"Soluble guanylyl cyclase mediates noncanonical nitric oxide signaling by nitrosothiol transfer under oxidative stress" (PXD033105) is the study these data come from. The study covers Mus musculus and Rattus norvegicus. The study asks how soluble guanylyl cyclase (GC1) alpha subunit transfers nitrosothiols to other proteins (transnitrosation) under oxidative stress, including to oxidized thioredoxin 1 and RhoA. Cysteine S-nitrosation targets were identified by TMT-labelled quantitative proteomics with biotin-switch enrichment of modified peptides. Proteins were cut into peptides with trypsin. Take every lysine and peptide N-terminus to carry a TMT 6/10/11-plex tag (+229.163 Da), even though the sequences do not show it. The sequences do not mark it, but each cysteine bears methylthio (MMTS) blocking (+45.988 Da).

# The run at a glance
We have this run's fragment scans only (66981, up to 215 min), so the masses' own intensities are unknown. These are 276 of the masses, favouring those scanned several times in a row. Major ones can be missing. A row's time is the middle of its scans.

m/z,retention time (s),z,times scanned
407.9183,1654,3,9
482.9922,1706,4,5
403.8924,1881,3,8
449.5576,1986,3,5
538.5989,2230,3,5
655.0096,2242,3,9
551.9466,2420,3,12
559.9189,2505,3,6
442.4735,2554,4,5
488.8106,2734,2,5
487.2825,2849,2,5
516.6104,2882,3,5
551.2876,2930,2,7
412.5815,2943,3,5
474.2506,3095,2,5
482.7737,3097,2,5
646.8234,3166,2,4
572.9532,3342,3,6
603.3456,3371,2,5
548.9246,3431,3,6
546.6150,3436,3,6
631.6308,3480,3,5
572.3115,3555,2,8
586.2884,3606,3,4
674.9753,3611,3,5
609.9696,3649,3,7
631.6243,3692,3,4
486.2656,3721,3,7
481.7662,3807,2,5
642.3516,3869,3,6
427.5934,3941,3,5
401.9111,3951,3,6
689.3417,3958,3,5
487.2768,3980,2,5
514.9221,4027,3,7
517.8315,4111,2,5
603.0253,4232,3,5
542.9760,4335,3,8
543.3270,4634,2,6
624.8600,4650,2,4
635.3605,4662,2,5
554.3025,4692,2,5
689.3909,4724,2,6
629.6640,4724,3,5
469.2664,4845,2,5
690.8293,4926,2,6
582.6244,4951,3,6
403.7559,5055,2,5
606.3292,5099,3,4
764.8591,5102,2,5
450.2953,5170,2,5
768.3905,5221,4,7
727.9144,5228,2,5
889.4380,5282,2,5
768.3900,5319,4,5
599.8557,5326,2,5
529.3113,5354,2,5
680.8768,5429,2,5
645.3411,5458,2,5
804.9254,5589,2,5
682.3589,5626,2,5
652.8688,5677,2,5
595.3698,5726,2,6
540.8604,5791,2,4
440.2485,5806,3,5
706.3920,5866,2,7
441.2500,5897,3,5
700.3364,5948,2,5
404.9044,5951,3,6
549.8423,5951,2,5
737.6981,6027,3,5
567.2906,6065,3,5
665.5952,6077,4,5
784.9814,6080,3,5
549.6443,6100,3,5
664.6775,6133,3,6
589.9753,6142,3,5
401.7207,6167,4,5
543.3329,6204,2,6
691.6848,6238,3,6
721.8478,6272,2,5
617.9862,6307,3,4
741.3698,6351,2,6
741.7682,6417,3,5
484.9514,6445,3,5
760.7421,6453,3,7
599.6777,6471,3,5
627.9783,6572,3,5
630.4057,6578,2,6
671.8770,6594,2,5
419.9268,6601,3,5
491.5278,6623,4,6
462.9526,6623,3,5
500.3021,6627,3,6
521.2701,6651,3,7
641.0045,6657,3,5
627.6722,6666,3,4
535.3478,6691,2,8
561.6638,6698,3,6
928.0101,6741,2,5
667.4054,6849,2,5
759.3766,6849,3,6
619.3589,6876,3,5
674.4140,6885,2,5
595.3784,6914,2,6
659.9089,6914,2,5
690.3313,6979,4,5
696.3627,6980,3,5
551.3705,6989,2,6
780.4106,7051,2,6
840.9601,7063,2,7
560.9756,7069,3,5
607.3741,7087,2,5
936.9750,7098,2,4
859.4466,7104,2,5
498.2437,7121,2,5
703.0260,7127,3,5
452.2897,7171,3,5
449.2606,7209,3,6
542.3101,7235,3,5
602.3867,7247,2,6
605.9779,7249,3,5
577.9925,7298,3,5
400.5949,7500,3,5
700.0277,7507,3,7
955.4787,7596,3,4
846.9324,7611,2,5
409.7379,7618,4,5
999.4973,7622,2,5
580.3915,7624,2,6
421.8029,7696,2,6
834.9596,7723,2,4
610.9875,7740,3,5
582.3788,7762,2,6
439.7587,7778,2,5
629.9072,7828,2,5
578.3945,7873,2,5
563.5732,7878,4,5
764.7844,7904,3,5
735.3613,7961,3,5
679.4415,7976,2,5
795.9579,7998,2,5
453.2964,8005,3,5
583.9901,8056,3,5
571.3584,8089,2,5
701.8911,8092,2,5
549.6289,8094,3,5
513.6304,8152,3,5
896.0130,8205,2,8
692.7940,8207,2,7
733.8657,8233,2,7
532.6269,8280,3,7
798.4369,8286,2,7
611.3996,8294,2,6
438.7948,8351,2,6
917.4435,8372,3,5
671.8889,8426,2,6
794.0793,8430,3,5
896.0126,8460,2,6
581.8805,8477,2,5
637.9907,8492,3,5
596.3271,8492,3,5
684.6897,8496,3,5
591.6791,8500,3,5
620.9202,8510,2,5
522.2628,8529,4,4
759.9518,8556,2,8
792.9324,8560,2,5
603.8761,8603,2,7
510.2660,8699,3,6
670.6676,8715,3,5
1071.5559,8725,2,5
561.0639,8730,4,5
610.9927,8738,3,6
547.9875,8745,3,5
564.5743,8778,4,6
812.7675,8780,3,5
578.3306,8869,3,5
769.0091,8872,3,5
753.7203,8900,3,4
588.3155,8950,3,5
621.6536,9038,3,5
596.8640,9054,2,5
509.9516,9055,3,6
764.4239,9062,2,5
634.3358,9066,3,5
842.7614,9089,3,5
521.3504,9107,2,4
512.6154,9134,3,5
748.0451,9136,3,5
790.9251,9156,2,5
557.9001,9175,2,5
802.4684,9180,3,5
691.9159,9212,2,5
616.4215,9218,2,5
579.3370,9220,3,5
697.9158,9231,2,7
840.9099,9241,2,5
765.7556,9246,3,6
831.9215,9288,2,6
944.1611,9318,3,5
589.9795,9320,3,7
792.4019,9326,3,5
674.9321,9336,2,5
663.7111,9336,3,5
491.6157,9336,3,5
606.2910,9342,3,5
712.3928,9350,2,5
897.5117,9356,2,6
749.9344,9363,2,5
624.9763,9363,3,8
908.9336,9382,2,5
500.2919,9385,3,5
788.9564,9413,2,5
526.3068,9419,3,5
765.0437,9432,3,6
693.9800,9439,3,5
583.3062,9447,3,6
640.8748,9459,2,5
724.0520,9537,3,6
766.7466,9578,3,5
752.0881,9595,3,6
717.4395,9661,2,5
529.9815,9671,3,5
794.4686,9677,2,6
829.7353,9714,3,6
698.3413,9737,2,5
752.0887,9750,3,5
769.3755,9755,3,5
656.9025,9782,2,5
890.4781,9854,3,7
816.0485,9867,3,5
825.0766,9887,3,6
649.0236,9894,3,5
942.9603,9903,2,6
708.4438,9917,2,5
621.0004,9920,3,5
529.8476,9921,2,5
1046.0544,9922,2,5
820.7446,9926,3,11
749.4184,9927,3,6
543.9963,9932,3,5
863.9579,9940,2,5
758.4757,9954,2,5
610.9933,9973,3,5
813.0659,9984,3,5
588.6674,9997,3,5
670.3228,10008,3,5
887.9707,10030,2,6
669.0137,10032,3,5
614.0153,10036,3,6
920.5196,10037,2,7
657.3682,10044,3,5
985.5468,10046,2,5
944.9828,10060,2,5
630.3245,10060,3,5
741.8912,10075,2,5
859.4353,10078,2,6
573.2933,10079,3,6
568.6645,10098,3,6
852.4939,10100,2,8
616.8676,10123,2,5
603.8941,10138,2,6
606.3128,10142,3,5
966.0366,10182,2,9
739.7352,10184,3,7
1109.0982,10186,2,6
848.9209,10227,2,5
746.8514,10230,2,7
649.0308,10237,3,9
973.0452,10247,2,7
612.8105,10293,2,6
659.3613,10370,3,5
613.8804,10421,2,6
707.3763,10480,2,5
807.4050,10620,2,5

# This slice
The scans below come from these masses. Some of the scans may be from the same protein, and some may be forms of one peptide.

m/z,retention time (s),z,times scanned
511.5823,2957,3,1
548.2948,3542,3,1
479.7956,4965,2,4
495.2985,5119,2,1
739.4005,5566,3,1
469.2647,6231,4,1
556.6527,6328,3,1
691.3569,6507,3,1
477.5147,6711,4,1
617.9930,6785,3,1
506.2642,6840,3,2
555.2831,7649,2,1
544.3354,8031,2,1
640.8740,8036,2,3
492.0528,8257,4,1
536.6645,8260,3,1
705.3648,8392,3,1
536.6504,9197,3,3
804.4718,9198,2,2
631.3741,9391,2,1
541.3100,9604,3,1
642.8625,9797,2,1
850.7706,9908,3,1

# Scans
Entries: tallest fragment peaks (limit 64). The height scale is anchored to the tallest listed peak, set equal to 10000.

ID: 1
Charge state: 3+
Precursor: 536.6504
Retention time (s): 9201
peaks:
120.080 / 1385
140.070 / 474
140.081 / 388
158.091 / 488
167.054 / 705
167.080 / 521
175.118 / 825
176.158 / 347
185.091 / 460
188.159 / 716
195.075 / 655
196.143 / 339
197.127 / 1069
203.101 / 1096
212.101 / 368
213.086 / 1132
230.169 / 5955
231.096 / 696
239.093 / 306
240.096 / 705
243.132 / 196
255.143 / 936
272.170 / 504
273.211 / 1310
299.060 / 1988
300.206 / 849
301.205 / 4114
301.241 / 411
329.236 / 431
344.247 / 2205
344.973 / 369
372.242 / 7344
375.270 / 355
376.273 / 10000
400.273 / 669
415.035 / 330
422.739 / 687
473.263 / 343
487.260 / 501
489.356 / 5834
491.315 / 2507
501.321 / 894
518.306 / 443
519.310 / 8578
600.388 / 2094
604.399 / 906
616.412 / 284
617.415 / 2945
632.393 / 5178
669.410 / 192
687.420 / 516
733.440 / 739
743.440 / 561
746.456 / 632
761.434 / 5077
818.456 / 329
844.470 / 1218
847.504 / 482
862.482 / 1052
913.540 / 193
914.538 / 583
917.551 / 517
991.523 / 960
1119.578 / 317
Possible peptides:
* AAFLETEQLK - 99%
Protein: CD166 antigen (Alcam, O35112, Rattus norvegicus)
Fragment matches:
  376.27 y1+
  489.36 y2+
  617.42 y3+
  746.46 y4+
  847.50 y5+
  301.21 b1+
  372.24 b2+
  519.31 b3+
  632.39 b4+
  761.43 b5+
  862.48 b6+
  991.52 b7+
  1119.58 b8+
  600.39 y3-NH3+
  844.47 b6-H2O+
  273.21 a1+
  344.25 a2+
  491.32 a3+
  604.40 a4+
  733.44 a5+
  203.10 int. ET-CO
  213.09 int. ET-H2O
  231.10 int. ET
  243.13 int. LE
  120.08 Imm-F
  230.17 intact tag

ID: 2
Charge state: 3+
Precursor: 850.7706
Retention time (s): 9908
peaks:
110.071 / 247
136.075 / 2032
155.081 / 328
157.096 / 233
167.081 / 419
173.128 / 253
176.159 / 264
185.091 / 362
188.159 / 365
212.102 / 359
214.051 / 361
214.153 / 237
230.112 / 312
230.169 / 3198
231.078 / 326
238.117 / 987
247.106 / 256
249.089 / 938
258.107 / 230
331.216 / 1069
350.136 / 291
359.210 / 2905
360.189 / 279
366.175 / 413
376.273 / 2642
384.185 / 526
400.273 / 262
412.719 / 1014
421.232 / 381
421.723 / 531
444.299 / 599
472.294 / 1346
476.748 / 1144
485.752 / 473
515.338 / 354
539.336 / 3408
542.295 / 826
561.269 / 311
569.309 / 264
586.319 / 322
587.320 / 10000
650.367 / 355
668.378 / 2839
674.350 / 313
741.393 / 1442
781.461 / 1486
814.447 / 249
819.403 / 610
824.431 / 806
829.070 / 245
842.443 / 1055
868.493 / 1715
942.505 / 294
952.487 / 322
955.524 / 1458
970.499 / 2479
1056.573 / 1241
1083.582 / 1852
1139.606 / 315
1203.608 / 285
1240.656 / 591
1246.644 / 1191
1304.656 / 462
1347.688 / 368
Possible peptides:
* EIDPGTQLYTM[+15.9949]TSSLEYK - 99%
Protein: CD166 antigen (Alcam, O35112, Rattus norvegicus)
Fragment matches:
  376.27 y1+
  539.34 y2+
  668.38 y3+
  781.46 y4+
  868.49 y5+
  955.52 y6+
  1056.57 y7+
  1203.61 y8+
  1304.66 y9+
  359.21 b1+
  472.29 b2+
  587.32 b3+
  741.39 b5+
  842.44 b6+
  970.50 b7+
  1083.58 b8+
  1246.64 b9+
  1347.69 b10+
  650.37 y3-H2O+
  1139.61 y8-CH4SO+
  1240.66 y9-CH4SO+
  569.31 b3-H2O+
  824.43 b6-H2O+
  952.49 b7-H2O+
  331.22 a1+
  444.30 a2+
  814.45 a6+
  942.51 a7+
  155.08 int. PG
  212.10 int. TQ-H2O
  230.11 int. TQ
  231.08 int. TM[+15.9949]-H2O
  249.09 int. TM[+15.9949]
  350.14 int. TM[+15.9949]T
  384.19 int. PGTQ
  136.08 Imm-Y
  230.17 intact tag

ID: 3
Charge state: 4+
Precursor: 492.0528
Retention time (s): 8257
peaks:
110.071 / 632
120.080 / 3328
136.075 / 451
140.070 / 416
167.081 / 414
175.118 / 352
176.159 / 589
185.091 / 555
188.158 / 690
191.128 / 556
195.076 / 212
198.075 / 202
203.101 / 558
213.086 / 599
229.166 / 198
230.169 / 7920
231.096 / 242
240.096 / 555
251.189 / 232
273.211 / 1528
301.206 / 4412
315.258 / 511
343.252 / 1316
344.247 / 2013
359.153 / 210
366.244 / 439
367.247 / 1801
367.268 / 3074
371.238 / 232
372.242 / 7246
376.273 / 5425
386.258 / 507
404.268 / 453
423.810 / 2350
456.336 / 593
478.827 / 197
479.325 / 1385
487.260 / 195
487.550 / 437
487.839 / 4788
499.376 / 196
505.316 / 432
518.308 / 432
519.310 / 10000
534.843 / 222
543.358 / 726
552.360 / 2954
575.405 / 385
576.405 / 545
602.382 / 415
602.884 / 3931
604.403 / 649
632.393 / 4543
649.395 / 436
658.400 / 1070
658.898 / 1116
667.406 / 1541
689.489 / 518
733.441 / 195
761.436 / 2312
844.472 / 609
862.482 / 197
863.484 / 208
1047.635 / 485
Relative to scan 1, this peptide measures about 357.25 Da heavier. The peaks in common include that scan's b1+, b2+, b3+, b4+, b5+, b6+ and y1+.
Possible peptides:
* AAFLETEQLKK - 99%
Protein: CD166 antigen (Alcam, O35112, Rattus norvegicus)
Fragment matches:
  376.27 y1+
  367.27 y2++
  423.81 y3++
  487.84 y4++
  552.36 y5++
  602.88 y6++
  667.41 y7++
  301.21 b1+
  372.24 b2+
  519.31 b3+
  632.39 b4+
  761.44 b5+
  862.48 b6+
  479.33 y4-NH3++
  543.36 y5-H2O++
  658.40 y7-H2O++
  844.47 b6-H2O+
  273.21 a1+
  344.25 a2+
  604.40 a4+
  733.44 a5+
  487.55 parent-H2O++++
  203.10 int. ET-CO
  213.09 int. ET-H2O
  231.10 int. ET
  359.15 int. TEQ
  120.08 Imm-F
  230.17 intact tag
  658.90 y7-H2O++ M+1
  863.48 b6+ M+1

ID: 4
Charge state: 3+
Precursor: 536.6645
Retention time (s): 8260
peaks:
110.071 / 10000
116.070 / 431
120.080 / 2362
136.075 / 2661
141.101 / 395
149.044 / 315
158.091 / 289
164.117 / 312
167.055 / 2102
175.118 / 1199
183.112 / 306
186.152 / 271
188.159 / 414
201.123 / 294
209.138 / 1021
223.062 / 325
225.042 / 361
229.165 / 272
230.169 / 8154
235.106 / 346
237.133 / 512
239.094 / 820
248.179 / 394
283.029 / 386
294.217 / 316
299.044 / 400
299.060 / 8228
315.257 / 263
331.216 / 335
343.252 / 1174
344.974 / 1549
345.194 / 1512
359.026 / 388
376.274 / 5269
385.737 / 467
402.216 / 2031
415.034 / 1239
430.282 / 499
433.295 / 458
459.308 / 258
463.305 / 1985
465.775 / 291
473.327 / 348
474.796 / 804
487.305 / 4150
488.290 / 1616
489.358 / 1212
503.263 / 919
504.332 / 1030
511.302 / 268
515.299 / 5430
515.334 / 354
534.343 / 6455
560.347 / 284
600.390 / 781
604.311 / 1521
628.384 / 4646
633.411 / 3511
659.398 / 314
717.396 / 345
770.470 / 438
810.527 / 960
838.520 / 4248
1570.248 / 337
Possible peptides:
* DGLLPLHVASK - 99%
Protein: Ankyrin repeat and SOCS box protein 2 (Asb2, Q5U2S6, Rattus norvegicus)
Fragment matches:
  376.27 y1+
  463.31 y2+
  534.34 y3+
  633.41 y4+
  770.47 y5+
  385.74 y5++
  345.19 b1+
  402.22 b2+
  515.30 b3+
  628.38 b4+
  838.52 b6+
  488.29 b7++
  487.31 a3+
  600.39 a4+
  810.53 a6+
  209.14 int. HV-CO
  237.13 int. HV
  110.07 Imm-H
  230.17 intact tag

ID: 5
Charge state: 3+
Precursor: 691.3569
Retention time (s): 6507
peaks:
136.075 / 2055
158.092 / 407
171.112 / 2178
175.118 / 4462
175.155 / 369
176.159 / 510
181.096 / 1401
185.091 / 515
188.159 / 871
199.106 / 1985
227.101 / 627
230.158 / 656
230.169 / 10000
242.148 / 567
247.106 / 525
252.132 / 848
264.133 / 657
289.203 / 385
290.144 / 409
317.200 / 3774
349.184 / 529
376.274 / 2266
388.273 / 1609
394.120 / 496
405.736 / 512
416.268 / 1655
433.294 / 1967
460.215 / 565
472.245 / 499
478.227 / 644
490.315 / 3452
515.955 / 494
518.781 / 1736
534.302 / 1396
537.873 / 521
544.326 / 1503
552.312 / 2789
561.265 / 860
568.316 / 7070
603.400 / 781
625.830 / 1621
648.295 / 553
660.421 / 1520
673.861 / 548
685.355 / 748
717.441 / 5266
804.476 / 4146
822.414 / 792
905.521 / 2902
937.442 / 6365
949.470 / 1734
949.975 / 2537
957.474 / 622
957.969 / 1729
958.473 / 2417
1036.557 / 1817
Possible peptides:
* SVQYDDVPEYKDR - 99%
Protein: CD166 antigen (Alcam, O35112, Rattus norvegicus)
Fragment matches:
  175.12 y1+
  290.14 y2+
  405.74 y4++
  1036.56 y6+
  518.78 y6++
  568.32 y7++
  625.83 y8++
  317.20 b1+
  416.27 b2+
  544.33 b3+
  822.41 b5+
  937.44 b6+
  949.47 b12++
  158.09 y1-NH3+
  289.20 a1+
  388.27 a2+
  685.36 parent-H2O+++
  394.12 int. YDD
  136.08 Imm-Y
  230.17 intact tag
  949.98 b12++ M+1

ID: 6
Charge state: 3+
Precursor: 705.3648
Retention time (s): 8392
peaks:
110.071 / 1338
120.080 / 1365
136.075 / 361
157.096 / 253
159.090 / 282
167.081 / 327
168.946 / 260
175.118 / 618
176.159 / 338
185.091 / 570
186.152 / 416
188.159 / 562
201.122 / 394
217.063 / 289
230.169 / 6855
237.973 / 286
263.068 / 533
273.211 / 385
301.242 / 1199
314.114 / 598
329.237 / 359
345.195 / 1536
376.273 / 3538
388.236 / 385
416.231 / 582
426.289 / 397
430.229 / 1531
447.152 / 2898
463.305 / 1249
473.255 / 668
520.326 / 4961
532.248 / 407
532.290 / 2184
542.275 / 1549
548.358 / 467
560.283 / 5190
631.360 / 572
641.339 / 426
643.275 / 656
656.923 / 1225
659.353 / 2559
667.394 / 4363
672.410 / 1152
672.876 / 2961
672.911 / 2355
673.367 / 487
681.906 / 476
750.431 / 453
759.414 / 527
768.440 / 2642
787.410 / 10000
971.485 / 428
Possible peptides:
* DAGSVQPSM[+15.9949]DLTFGSK - 99%
Protein: Progranulin (Grn, P23785, Rattus norvegicus)
Fragment matches:
  376.27 y1+
  463.31 y2+
  520.33 y3+
  667.39 y4+
  768.44 y5+
  345.20 b1+
  416.23 b2+
  473.26 b3+
  560.28 b4+
  659.35 b5+
  787.41 b6+
  971.49 b8+
  750.43 y5-H2O+
  542.28 b4-H2O+
  641.34 b5-H2O+
  388.24 a2+
  532.29 a4+
  631.36 a5+
  759.41 a6+
  157.10 int. PS-CO
  167.08 int. PS-H2O
  185.09 int. PS
  263.07 int. M[+15.9949]D
  447.15 int. PSM[+15.9949]D
  120.08 Imm-F
  230.17 intact tag

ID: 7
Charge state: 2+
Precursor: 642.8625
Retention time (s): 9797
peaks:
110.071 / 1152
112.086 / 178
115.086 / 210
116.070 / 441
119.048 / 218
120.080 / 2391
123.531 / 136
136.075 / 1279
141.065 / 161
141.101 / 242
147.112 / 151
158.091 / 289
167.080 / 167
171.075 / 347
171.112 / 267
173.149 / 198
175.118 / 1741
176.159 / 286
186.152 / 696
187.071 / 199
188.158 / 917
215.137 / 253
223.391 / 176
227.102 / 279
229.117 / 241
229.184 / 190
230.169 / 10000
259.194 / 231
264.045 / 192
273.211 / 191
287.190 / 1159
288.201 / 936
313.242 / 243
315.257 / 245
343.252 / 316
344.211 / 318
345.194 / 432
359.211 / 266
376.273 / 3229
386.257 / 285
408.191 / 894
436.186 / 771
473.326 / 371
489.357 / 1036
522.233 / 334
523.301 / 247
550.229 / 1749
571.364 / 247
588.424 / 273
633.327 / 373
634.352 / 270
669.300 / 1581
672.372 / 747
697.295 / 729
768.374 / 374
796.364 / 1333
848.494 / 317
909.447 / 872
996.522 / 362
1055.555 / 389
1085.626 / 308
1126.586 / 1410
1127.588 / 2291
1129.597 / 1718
Possible peptides:
* GCNFVLK - 99%
Protein: 4'-phosphopantetheine phosphatase (Pank4, Q923S8, Rattus norvegicus)
Fragment matches:
  376.27 y1+
  489.36 y2+
  588.42 y3+
  287.19 b1+
  436.19 b2+
  550.23 b3+
  697.30 b4+
  796.36 b5+
  909.45 b6+
  259.19 a1+
  408.19 a2+
  522.23 a3+
  669.30 a4+
  768.37 a5+
  634.35 parent-NH3++
  120.08 Imm-F
  230.17 intact tag

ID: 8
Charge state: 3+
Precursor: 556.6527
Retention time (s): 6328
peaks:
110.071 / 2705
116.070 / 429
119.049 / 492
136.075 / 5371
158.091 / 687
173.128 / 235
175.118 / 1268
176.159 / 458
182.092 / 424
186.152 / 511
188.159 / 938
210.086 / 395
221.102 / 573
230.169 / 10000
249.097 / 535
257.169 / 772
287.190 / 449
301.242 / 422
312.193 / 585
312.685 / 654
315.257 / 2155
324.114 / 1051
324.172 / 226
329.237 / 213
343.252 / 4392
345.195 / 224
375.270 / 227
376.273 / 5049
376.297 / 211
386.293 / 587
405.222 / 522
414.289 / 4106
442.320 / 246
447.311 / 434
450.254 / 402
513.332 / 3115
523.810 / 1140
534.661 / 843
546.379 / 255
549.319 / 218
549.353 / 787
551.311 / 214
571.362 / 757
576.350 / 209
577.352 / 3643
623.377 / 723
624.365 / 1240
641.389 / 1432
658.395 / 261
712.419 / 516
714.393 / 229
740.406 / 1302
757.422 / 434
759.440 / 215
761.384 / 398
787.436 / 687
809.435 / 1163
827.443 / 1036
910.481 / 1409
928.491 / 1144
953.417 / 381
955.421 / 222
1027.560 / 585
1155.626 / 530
Possible peptides:
* LAYYSTVQHK - 99%
Protein: 4'-phosphopantetheine phosphatase (Pank4, Q923S8, Rattus norvegicus)
Fragment matches:
  376.27 y1+
  513.33 y2+
  257.17 y2++
  641.39 y3+
  343.25 b1+
  414.29 b2+
  577.35 b3+
  740.41 b4+
  827.44 b5+
  928.49 b6+
  1027.56 b7+
  1155.63 b8+
  623.38 y3-H2O+
  624.37 y3-NH3+
  312.69 y3-NH3++
  809.44 b5-H2O+
  910.48 b6-H2O+
  315.26 a1+
  386.29 a2+
  549.35 a3+
  712.42 a4+
  110.07 Imm-H
  136.08 Imm-Y
  230.17 intact tag

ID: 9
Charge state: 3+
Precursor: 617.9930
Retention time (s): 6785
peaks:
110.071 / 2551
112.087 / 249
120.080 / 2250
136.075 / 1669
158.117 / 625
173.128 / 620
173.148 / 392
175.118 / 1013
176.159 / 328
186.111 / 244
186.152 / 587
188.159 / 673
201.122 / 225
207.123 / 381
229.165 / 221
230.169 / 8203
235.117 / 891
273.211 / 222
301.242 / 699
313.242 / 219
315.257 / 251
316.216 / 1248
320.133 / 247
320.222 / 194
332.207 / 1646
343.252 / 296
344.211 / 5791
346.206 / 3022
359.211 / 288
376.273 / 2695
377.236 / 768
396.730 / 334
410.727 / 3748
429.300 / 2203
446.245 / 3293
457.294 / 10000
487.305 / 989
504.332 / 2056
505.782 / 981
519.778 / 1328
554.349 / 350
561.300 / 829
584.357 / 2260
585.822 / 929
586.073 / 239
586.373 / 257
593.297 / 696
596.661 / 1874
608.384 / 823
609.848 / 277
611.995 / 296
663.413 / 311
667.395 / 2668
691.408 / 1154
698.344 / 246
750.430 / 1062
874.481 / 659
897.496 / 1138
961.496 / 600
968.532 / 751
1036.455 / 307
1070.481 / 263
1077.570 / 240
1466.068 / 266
Possible peptides:
* NIPHEAFM[+15.9949]YQK - 90%
Protein: 4'-phosphopantetheine phosphatase (Pank4, Q923S8, Rattus norvegicus)
Fragment matches:
  376.27 y1+
  504.33 y2+
  667.40 y3+
  961.50 y5+
  698.34 y9++
  344.21 b1+
  457.29 b2+
  554.35 b3+
  691.41 b4+
  346.21 b4++
  410.73 b5++
  446.25 b6++
  519.78 b7++
  593.30 b8++
  487.31 y2-NH3+
  750.43 y4-CH4SO+
  897.50 y5-CH4SO+
  968.53 y6-CH4SO+
  316.22 a1+
  429.30 a2+
  663.41 a4+
  596.66 parent-CH4SO+++
  612.00 parent-H2O+++
  207.12 int. PH-CO
  235.12 int. PH
  110.07 Imm-H
  120.08 Imm-F
  136.08 Imm-Y
  230.17 intact tag

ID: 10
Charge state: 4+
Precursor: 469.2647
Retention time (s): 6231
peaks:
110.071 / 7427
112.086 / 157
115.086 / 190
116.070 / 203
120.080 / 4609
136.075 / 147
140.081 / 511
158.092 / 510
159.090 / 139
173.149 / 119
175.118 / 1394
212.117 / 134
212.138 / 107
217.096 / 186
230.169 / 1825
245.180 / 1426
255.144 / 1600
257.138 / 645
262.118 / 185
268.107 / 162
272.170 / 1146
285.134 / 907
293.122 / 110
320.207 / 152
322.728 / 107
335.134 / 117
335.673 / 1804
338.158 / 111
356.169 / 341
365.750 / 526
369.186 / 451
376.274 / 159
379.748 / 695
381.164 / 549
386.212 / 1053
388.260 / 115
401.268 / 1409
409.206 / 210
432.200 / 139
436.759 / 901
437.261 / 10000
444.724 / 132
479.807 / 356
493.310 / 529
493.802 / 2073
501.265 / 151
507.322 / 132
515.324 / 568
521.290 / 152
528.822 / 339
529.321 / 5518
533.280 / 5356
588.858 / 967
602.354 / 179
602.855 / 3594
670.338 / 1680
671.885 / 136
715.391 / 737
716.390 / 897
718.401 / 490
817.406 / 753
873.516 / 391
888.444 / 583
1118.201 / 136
Possible peptides:
* KGNDIAFHFNPR - 99%
Protein: Galectin-3 (Lgals3, P08699, Rattus norvegicus)
Fragment matches:
  175.12 y1+
  272.17 y2+
  386.21 y3+
  533.28 y4+
  670.34 y5+
  335.67 y5++
  817.41 y6+
  409.21 y6++
  888.44 y7+
  444.72 y7++
  501.27 y8++
  322.73 b2++
  379.75 b3++
  873.52 b4+
  437.26 b4++
  493.80 b5++
  529.32 b6++
  602.86 b7++
  158.09 y1-NH3+
  255.14 y2-NH3+
  369.19 y3-NH3+
  257.14 int. FH-CO
  262.12 int. FN
  285.13 int. FH
  356.17 int. AFH
  432.20 int. FHF
  110.07 Imm-H
  112.09 Imm-R-NH3
  120.08 Imm-F
  230.17 intact tag

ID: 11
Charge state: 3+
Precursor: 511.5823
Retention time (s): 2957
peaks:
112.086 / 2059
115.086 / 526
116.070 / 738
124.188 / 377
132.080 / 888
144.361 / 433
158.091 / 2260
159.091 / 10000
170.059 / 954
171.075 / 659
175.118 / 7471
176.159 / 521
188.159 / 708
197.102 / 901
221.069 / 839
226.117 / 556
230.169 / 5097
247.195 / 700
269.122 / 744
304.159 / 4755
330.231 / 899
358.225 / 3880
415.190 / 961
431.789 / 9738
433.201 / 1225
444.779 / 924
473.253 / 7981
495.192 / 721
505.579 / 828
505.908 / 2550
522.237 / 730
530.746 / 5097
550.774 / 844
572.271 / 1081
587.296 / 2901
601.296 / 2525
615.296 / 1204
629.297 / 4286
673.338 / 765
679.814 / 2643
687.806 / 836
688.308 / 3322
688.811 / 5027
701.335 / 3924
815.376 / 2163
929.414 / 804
Possible peptides:
* QDNNWGREER - 99%
Protein: Galectin-3 (Lgals3, P08699, Rattus norvegicus)
Fragment matches:
  175.12 y1+
  304.16 y2+
  433.20 y3+
  530.75 y8++
  358.23 b1+
  473.25 b2+
  587.30 b3+
  701.34 b4+
  550.77 b7++
  615.30 b8++
  679.81 b9++
  158.09 y1-NH3+
  415.19 y3-H2O+
  572.27 y4-NH3+
  629.30 y5-NH3+
  815.38 y6-NH3+
  929.41 y7-NH3+
  522.24 y8-NH3++
  330.23 a1+
  673.34 a4+
  505.58 parent-H2O+++
  505.91 parent-NH3+++
  112.09 Imm-R-NH3
  159.09 Imm-W
  230.17 intact tag

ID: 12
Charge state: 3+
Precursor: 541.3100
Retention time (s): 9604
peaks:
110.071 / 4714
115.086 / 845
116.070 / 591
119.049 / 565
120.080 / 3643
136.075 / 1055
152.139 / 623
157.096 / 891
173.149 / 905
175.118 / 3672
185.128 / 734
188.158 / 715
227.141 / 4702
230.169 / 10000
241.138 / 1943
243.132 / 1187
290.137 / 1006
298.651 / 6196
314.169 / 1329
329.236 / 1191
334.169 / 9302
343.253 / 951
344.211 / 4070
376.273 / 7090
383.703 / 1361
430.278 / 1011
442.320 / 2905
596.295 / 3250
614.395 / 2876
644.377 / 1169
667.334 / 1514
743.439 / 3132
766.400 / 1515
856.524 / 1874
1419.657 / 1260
Possible peptides:
* NHDAVLEALLAAR - 99%
Protein: Ankyrin repeat and SOCS box protein 2 (Asb2, Q5U2S6, Rattus norvegicus)
Fragment matches:
  175.12 y1+
  430.28 y4+
  614.40 y6+
  743.44 y7+
  856.52 y8+
  344.21 b1+
  241.14 b2++
  596.30 b3+
  298.65 b3++
  667.33 b4+
  334.17 b4++
  766.40 b5+
  383.70 b5++
  290.14 b3-NH3++
  185.13 int. AL
  243.13 int. LE
  314.17 int. LEA
  110.07 Imm-H
  230.17 intact tag

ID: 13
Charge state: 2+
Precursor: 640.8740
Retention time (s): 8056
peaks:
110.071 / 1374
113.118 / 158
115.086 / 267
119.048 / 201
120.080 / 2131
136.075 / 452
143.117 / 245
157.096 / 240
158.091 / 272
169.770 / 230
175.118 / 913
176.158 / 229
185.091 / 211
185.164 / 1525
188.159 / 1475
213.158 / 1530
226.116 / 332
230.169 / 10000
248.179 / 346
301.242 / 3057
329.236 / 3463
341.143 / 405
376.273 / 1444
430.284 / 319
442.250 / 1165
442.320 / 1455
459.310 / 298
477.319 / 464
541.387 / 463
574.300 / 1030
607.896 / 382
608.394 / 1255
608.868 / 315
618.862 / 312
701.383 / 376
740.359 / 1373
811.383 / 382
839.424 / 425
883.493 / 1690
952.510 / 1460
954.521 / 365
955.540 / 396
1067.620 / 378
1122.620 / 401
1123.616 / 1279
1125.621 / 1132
Possible peptides:
* VIVCNTK - 98%
Protein: Galectin-3 (Lgals3, P08699, Rattus norvegicus)
Fragment matches:
  376.27 y1+
  477.32 y2+
  740.36 y4+
  839.42 y5+
  952.51 y6+
  329.24 b1+
  442.32 b2+
  541.39 b3+
  459.31 y2-H2O+
  301.24 a1+
  230.17 intact tag

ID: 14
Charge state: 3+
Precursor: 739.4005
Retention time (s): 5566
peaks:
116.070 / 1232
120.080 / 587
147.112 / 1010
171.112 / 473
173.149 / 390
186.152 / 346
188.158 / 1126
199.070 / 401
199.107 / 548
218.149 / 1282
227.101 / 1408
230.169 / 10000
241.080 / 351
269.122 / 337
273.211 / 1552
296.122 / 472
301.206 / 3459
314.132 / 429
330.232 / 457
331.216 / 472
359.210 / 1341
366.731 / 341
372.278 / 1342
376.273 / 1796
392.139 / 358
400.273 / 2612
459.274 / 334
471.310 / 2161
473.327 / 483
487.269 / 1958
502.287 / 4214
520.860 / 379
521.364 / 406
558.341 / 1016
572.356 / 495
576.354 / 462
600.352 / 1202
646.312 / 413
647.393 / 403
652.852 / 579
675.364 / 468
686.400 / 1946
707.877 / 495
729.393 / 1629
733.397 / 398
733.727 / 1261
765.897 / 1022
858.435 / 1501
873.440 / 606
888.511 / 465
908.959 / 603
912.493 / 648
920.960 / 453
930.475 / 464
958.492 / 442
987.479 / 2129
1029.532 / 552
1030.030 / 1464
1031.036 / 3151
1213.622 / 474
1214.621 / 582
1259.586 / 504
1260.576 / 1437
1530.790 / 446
Possible peptides:
* AVASQPESVDAAERAEK - 99%
Protein: 4'-phosphopantetheine phosphatase (Pank4, Q923S8, Rattus norvegicus)
Fragment matches:
  376.27 y1+
  576.35 y3+
  366.73 y4++
  502.29 y7++
  652.85 y10++
  1530.79 y12+
  765.90 y12++
  873.44 y14++
  908.96 y15++
  958.49 y16++
  301.21 b1+
  400.27 b2+
  471.31 b3+
  558.34 b4+
  686.40 b5+
  912.49 b7+
  1213.62 b10+
  920.96 b16++
  273.21 a1+
  372.28 a2+
  733.40 parent-H2O+++
  733.73 parent-NH3+++
  296.12 int. PES-H2O
  314.13 int. PES
  230.17 intact tag
  1214.62 b10+ M+1

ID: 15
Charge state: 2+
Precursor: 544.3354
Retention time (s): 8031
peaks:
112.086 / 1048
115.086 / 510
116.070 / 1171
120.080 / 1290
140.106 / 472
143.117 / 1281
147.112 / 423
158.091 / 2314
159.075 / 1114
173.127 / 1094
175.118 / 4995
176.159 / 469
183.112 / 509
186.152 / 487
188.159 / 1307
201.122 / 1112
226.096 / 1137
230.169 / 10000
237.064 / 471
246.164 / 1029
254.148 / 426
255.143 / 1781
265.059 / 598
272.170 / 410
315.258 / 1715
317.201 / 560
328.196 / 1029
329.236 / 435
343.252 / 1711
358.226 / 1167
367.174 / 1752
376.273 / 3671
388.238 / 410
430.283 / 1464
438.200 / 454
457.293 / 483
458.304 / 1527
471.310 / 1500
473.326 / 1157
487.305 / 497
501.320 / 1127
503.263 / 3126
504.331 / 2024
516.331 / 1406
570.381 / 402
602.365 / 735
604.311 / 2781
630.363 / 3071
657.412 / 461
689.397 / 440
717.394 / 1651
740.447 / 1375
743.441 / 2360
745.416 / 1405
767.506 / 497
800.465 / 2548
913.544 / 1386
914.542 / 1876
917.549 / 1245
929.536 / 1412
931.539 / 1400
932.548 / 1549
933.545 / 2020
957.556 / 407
Possible peptides:
* LSAELGLR - 99%
Protein: Carbohydrate sulfotransferase 3 (Chst3, Q9QZL2, Rattus norvegicus)
Fragment matches:
  175.12 y1+
  458.30 y4+
  745.42 y7+
  343.25 b1+
  430.28 b2+
  501.32 b3+
  630.36 b4+
  743.44 b5+
  800.47 b6+
  913.54 b7+
  158.09 y1-NH3+
  328.20 y3-NH3+
  315.26 a1+
  473.33 a3+
  602.37 a4+
  112.09 Imm-R-NH3
  230.17 intact tag

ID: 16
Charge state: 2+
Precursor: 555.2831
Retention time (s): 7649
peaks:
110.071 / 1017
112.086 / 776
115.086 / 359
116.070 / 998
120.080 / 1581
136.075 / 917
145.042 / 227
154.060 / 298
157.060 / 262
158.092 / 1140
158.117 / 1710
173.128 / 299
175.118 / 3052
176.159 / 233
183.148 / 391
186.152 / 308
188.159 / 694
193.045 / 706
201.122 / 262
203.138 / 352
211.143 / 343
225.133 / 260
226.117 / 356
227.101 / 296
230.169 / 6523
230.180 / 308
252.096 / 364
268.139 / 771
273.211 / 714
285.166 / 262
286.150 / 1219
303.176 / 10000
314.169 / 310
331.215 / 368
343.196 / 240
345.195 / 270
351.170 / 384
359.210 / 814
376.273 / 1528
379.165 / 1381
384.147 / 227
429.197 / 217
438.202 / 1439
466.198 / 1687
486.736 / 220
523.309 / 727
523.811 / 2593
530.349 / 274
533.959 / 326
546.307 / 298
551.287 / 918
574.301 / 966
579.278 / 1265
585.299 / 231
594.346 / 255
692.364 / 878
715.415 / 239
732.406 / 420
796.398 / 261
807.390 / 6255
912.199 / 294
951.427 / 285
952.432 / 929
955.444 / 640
Possible peptides:
* CSLIDQR - 80%
Protein: CD166 antigen (Alcam, O35112, Rattus norvegicus), if the peptide is right
Fragment matches:
  175.12 y1+
  303.18 y2+
  379.17 b1+
  466.20 b2+
  579.28 b3+
  692.36 b4+
  807.39 b5+
  158.09 y1-NH3+
  285.17 y2-H2O+
  286.15 y2-NH3+
  351.17 a1+
  438.20 a2+
  551.29 a3+
  173.13 int. SL-CO
  201.12 int. SL
  112.09 Imm-R-NH3
  230.17 intact tag

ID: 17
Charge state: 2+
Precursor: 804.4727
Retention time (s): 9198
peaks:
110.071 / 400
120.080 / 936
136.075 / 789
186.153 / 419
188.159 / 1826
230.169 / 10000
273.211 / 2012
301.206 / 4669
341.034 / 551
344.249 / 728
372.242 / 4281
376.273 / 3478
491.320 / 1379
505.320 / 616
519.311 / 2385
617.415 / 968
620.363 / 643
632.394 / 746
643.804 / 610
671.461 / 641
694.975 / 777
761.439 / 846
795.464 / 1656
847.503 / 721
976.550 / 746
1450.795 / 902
The same neutral mass as scan 1, in a different charge state and at about the same time. Recurring here: scan 1's b1+, b2+, b3+, b4+, b5+, y1+, y3+ and y5+.
Possible peptides:
* AAFLETEQLK - 99%
Protein: CD166 antigen (Alcam, O35112, Rattus norvegicus)
Fragment matches:
  376.27 y1+
  617.42 y3+
  847.50 y5+
  976.55 y6+
  301.21 b1+
  372.24 b2+
  519.31 b3+
  632.39 b4+
  761.44 b5+
  273.21 a1+
  344.25 a2+
  491.32 a3+
  795.46 parent-H2O++
  120.08 Imm-F
  230.17 intact tag

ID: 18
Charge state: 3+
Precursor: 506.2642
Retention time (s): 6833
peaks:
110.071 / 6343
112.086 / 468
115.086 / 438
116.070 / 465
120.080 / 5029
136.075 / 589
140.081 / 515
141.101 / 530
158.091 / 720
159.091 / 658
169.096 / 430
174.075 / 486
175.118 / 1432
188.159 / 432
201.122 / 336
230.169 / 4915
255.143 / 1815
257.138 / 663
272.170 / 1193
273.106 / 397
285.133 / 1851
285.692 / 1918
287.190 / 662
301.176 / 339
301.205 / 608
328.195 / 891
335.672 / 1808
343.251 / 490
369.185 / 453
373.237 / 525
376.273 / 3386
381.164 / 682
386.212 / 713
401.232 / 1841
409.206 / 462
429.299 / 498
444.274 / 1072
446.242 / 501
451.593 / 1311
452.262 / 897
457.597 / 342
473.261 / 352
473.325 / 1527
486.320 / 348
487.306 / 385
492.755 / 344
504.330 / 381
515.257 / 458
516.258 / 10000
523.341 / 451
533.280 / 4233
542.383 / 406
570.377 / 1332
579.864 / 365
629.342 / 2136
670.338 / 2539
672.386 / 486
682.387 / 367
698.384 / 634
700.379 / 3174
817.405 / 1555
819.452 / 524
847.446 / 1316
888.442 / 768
Relative to scan 10, this peptide measures about 357.26 Da lighter. Recurring here: scan 10's y2+, y3+, y4+, y5+, y5++, y6+, y6++ and y7+. Shifted by that mass: that scan's b4+ to 516.26 (b3+ here).
Possible peptides:
* GNDIAFHFNPR - 99%
Protein: Galectin-3 (Lgals3, P08699, Rattus norvegicus) (or a close relative)
Fragment matches:
  175.12 y1+
  272.17 y2+
  386.21 y3+
  533.28 y4+
  670.34 y5+
  335.67 y5++
  817.41 y6+
  409.21 y6++
  888.44 y7+
  287.19 b1+
  401.23 b2+
  516.26 b3+
  629.34 b4+
  700.38 b5+
  847.45 b6+
  492.76 b7++
  158.09 y1-NH3+
  255.14 y2-NH3+
  369.19 y3-NH3+
  373.24 a2+
  672.39 a5+
  819.45 a6+
  257.14 int. FH-CO
  285.13 int. FH
  110.07 Imm-H
  112.09 Imm-R-NH3
  120.08 Imm-F
  230.17 intact tag

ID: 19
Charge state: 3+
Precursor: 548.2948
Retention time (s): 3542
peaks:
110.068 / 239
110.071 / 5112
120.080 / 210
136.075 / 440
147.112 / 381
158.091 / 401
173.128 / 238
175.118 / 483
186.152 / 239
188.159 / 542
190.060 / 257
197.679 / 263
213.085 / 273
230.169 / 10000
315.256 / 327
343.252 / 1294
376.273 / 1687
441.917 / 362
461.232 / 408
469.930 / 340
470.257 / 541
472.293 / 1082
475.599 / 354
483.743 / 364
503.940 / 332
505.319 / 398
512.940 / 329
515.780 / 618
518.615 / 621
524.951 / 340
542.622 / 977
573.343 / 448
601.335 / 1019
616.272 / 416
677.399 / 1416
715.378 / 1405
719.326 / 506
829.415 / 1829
Possible peptides:
* LEENNHKTEA - 98%
Protein: CD166 antigen (Alcam, O35112, Rattus norvegicus)
Fragment matches:
  677.40 y4+
  343.25 b1+
  472.29 b2+
  601.34 b3+
  715.38 b4+
  829.42 b5+
  483.74 b6++
  315.26 a1+
  573.34 a3+
  542.62 parent-NH3+++
  110.07 Imm-H
  230.17 intact tag

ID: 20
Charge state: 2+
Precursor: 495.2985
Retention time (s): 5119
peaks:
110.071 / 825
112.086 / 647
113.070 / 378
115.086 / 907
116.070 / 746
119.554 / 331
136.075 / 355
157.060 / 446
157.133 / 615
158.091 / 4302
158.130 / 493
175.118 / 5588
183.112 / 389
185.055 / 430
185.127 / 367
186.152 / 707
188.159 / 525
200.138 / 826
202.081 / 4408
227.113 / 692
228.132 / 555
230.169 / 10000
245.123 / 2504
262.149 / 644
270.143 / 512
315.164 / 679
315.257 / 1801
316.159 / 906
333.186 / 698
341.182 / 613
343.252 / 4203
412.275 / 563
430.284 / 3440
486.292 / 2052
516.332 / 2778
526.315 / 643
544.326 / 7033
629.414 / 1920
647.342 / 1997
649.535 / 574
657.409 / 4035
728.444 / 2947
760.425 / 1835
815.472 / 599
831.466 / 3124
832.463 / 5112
Possible peptides:
* LSNLASR - 80%
Protein: MICAL-like protein 2 (Micall2, D3ZEN0, Rattus norvegicus), if the peptide is right
Fragment matches:
  175.12 y1+
  262.15 y2+
  333.19 y3+
  647.34 y6+
  343.25 b1+
  430.28 b2+
  544.33 b3+
  657.41 b4+
  728.44 b5+
  815.47 b6+
  158.09 y1-NH3+
  245.12 y2-NH3+
  316.16 y3-NH3+
  412.28 b2-H2O+
  526.32 b3-H2O+
  315.26 a1+
  516.33 a3+
  629.41 a4+
  486.29 parent-H2O++
  157.13 int. LA-CO
  185.13 int. LA
  200.14 int. NL-CO
  202.08 int. SN
  228.13 int. NL
  315.16 int. SNL
  112.09 Imm-R-NH3
  230.17 intact tag

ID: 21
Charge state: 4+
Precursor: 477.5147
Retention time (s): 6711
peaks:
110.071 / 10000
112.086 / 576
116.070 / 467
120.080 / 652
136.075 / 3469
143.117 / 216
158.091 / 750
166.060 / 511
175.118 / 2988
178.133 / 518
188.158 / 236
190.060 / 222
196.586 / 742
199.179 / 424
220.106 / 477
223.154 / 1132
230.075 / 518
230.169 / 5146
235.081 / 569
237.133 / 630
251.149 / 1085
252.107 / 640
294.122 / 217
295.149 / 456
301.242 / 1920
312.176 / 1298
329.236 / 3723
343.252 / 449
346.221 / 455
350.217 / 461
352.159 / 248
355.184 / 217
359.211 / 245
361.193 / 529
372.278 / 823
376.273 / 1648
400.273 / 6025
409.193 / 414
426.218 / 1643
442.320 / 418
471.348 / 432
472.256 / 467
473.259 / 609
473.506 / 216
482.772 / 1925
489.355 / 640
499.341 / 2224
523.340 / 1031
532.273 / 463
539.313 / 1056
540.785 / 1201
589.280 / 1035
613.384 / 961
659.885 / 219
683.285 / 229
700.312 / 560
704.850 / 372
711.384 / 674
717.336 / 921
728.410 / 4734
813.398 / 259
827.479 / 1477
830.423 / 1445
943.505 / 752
Possible peptides:
* VAVNDVHLLQYNHR - 99%
Protein: Galectin-3 (Lgals3, P08699, Rattus norvegicus)
Fragment matches:
  175.12 y1+
  312.18 y2+
  426.22 y3+
  589.28 y4+
  717.34 y5+
  830.42 y6+
  943.51 y7+
  472.26 y7++
  540.79 y8++
  704.85 y11++
  329.24 b1+
  400.27 b2+
  499.34 b3+
  613.38 b4+
  728.41 b5+
  827.48 b6+
  482.77 b7++
  539.31 b8++
  659.89 b10++
  158.09 y1-NH3+
  409.19 y3-NH3+
  700.31 y5-NH3+
  813.40 y6-NH3+
  532.27 y8-NH3++
  711.38 b5-NH3+
  301.24 a1+
  372.28 a2+
  471.35 a3+
  473.26 parent-NH3++++
  223.15 int. HL-CO
  230.08 int. ND
  237.13 int. VH
  251.15 int. HL
  252.11 int. NH
  350.22 int. VHL
  352.16 int. DVH
  110.07 Imm-H
  112.09 Imm-R-NH3
  136.08 Imm-Y
  230.17 intact tag
  473.51 parent-NH3++++ M+1

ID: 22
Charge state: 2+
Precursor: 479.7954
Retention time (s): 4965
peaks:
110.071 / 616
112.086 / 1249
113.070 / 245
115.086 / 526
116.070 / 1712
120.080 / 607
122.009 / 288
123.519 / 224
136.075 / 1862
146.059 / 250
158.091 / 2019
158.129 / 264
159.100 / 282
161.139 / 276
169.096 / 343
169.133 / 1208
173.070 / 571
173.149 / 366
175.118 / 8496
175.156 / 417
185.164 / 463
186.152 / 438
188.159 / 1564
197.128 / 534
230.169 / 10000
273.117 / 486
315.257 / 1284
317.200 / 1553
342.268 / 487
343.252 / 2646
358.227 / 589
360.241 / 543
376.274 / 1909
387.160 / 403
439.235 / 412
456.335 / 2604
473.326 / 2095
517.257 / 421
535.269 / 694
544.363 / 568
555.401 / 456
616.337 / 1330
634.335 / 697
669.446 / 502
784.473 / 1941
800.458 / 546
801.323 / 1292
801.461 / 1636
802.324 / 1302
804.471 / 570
Possible peptides: not identified

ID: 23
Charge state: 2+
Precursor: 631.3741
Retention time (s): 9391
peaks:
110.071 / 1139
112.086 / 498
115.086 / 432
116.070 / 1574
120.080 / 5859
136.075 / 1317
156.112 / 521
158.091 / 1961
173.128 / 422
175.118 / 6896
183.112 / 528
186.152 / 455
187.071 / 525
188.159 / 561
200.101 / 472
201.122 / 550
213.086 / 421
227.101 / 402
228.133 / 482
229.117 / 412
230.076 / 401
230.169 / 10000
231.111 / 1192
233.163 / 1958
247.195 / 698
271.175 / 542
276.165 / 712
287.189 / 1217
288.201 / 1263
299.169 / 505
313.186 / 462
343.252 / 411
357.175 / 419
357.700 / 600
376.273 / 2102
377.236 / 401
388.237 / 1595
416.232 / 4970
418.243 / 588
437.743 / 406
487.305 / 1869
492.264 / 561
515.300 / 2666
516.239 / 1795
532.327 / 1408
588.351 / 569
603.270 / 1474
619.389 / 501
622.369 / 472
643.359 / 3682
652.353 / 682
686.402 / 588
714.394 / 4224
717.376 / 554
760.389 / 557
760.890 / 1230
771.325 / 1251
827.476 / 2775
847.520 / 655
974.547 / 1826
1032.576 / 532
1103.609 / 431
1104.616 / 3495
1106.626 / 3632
Possible peptides:
* GEVQALFLR - 99%
Protein: 4'-phosphopantetheine phosphatase (Pank4, Q923S8, Rattus norvegicus)
Fragment matches:
  175.12 y1+
  288.20 y2+
  619.39 y5+
  287.19 b1+
  416.23 b2+
  515.30 b3+
  643.36 b4+
  714.39 b5+
  827.48 b6+
  974.55 b7+
  158.09 y1-NH3+
  271.18 y2-NH3+
  418.24 y3-NH3+
  388.24 a2+
  487.31 a3+
  686.40 a5+
  622.37 parent-H2O++
  200.10 int. QA
  201.12 int. EV-CO
  228.13 int. VQ
  229.12 int. EV
  299.17 int. VQA
  313.19 int. QAL
  357.18 int. EVQ
  112.09 Imm-R-NH3
  120.08 Imm-F
  230.17 intact tag

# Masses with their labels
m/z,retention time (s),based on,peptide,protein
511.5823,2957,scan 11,QDNNWGREER,Lgals3
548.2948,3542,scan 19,LEENNHKTEA,Alcam
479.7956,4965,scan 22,unknown,-
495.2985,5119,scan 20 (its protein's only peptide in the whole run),LSNLASR (uncertain),"Micall2, if the peptide is right (rests on one peptide)"
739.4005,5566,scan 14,AVASQPESVDAAERAEK,Pank4
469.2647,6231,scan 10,KGNDIAFHFNPR,Lgals3
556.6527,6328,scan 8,LAYYSTVQHK,Pank4
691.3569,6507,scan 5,SVQYDDVPEYKDR,Alcam
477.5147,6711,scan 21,VAVNDVHLLQYNHR,Lgals3
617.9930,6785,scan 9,NIPHEAFM[+15.9949]YQK,Pank4
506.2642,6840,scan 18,GNDIAFHFNPR,Lgals3 (or a close relative)
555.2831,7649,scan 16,CSLIDQR (uncertain),"Alcam, if the peptide is right"
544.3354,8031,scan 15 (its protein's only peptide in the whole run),LSAELGLR,Chst3 (rests on one peptide)
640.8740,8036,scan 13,VIVCNTK,Lgals3
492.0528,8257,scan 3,AAFLETEQLKK,Alcam
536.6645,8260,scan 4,DGLLPLHVASK,Asb2
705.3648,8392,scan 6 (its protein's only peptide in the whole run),DAGSVQPSM[+15.9949]DLTFGSK,Grn (rests on one peptide)
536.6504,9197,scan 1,AAFLETEQLK,Alcam
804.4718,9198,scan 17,AAFLETEQLK,Alcam
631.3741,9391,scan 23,GEVQALFLR,Pank4
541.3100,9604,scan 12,NHDAVLEALLAAR,Asb2
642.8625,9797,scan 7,GCNFVLK,Pank4
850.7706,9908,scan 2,EIDPGTQLYTM[+15.9949]TSSLEYK,Alcam

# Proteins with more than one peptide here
- Scans 1, 2, 3, 5, 17 and 19: 5 peptides of CD166 antigen (Alcam, O35112, Rattus norvegicus). These scans cover residues 77-89, 143-153, 191-208 and 574-583 of its 583 residues. Scan 16 may belong here too.
- Scans 4 and 12: 2 peptides of Ankyrin repeat and SOCS box protein 2 (Asb2, Q5U2S6, Rattus norvegicus). These scans cover residues 336-346 and 380-392 of its 634 residues.
- Scans 7, 8, 9, 14 and 23: 5 peptides of 4'-phosphopantetheine phosphatase (Pank4, Q923S8, Rattus norvegicus). These scans cover residues 48-57, 154-171, 346-354 and 463-479 of its 773 residues.
- Scans 10, 11, 13, 18 and 21: 5 peptides of Galectin-3 (Lgals3, P08699, Rattus norvegicus). These scans cover residues 163-174, 182-198 and 223-236 of its 262 residues. 1 of the peptides could also come from a close relative.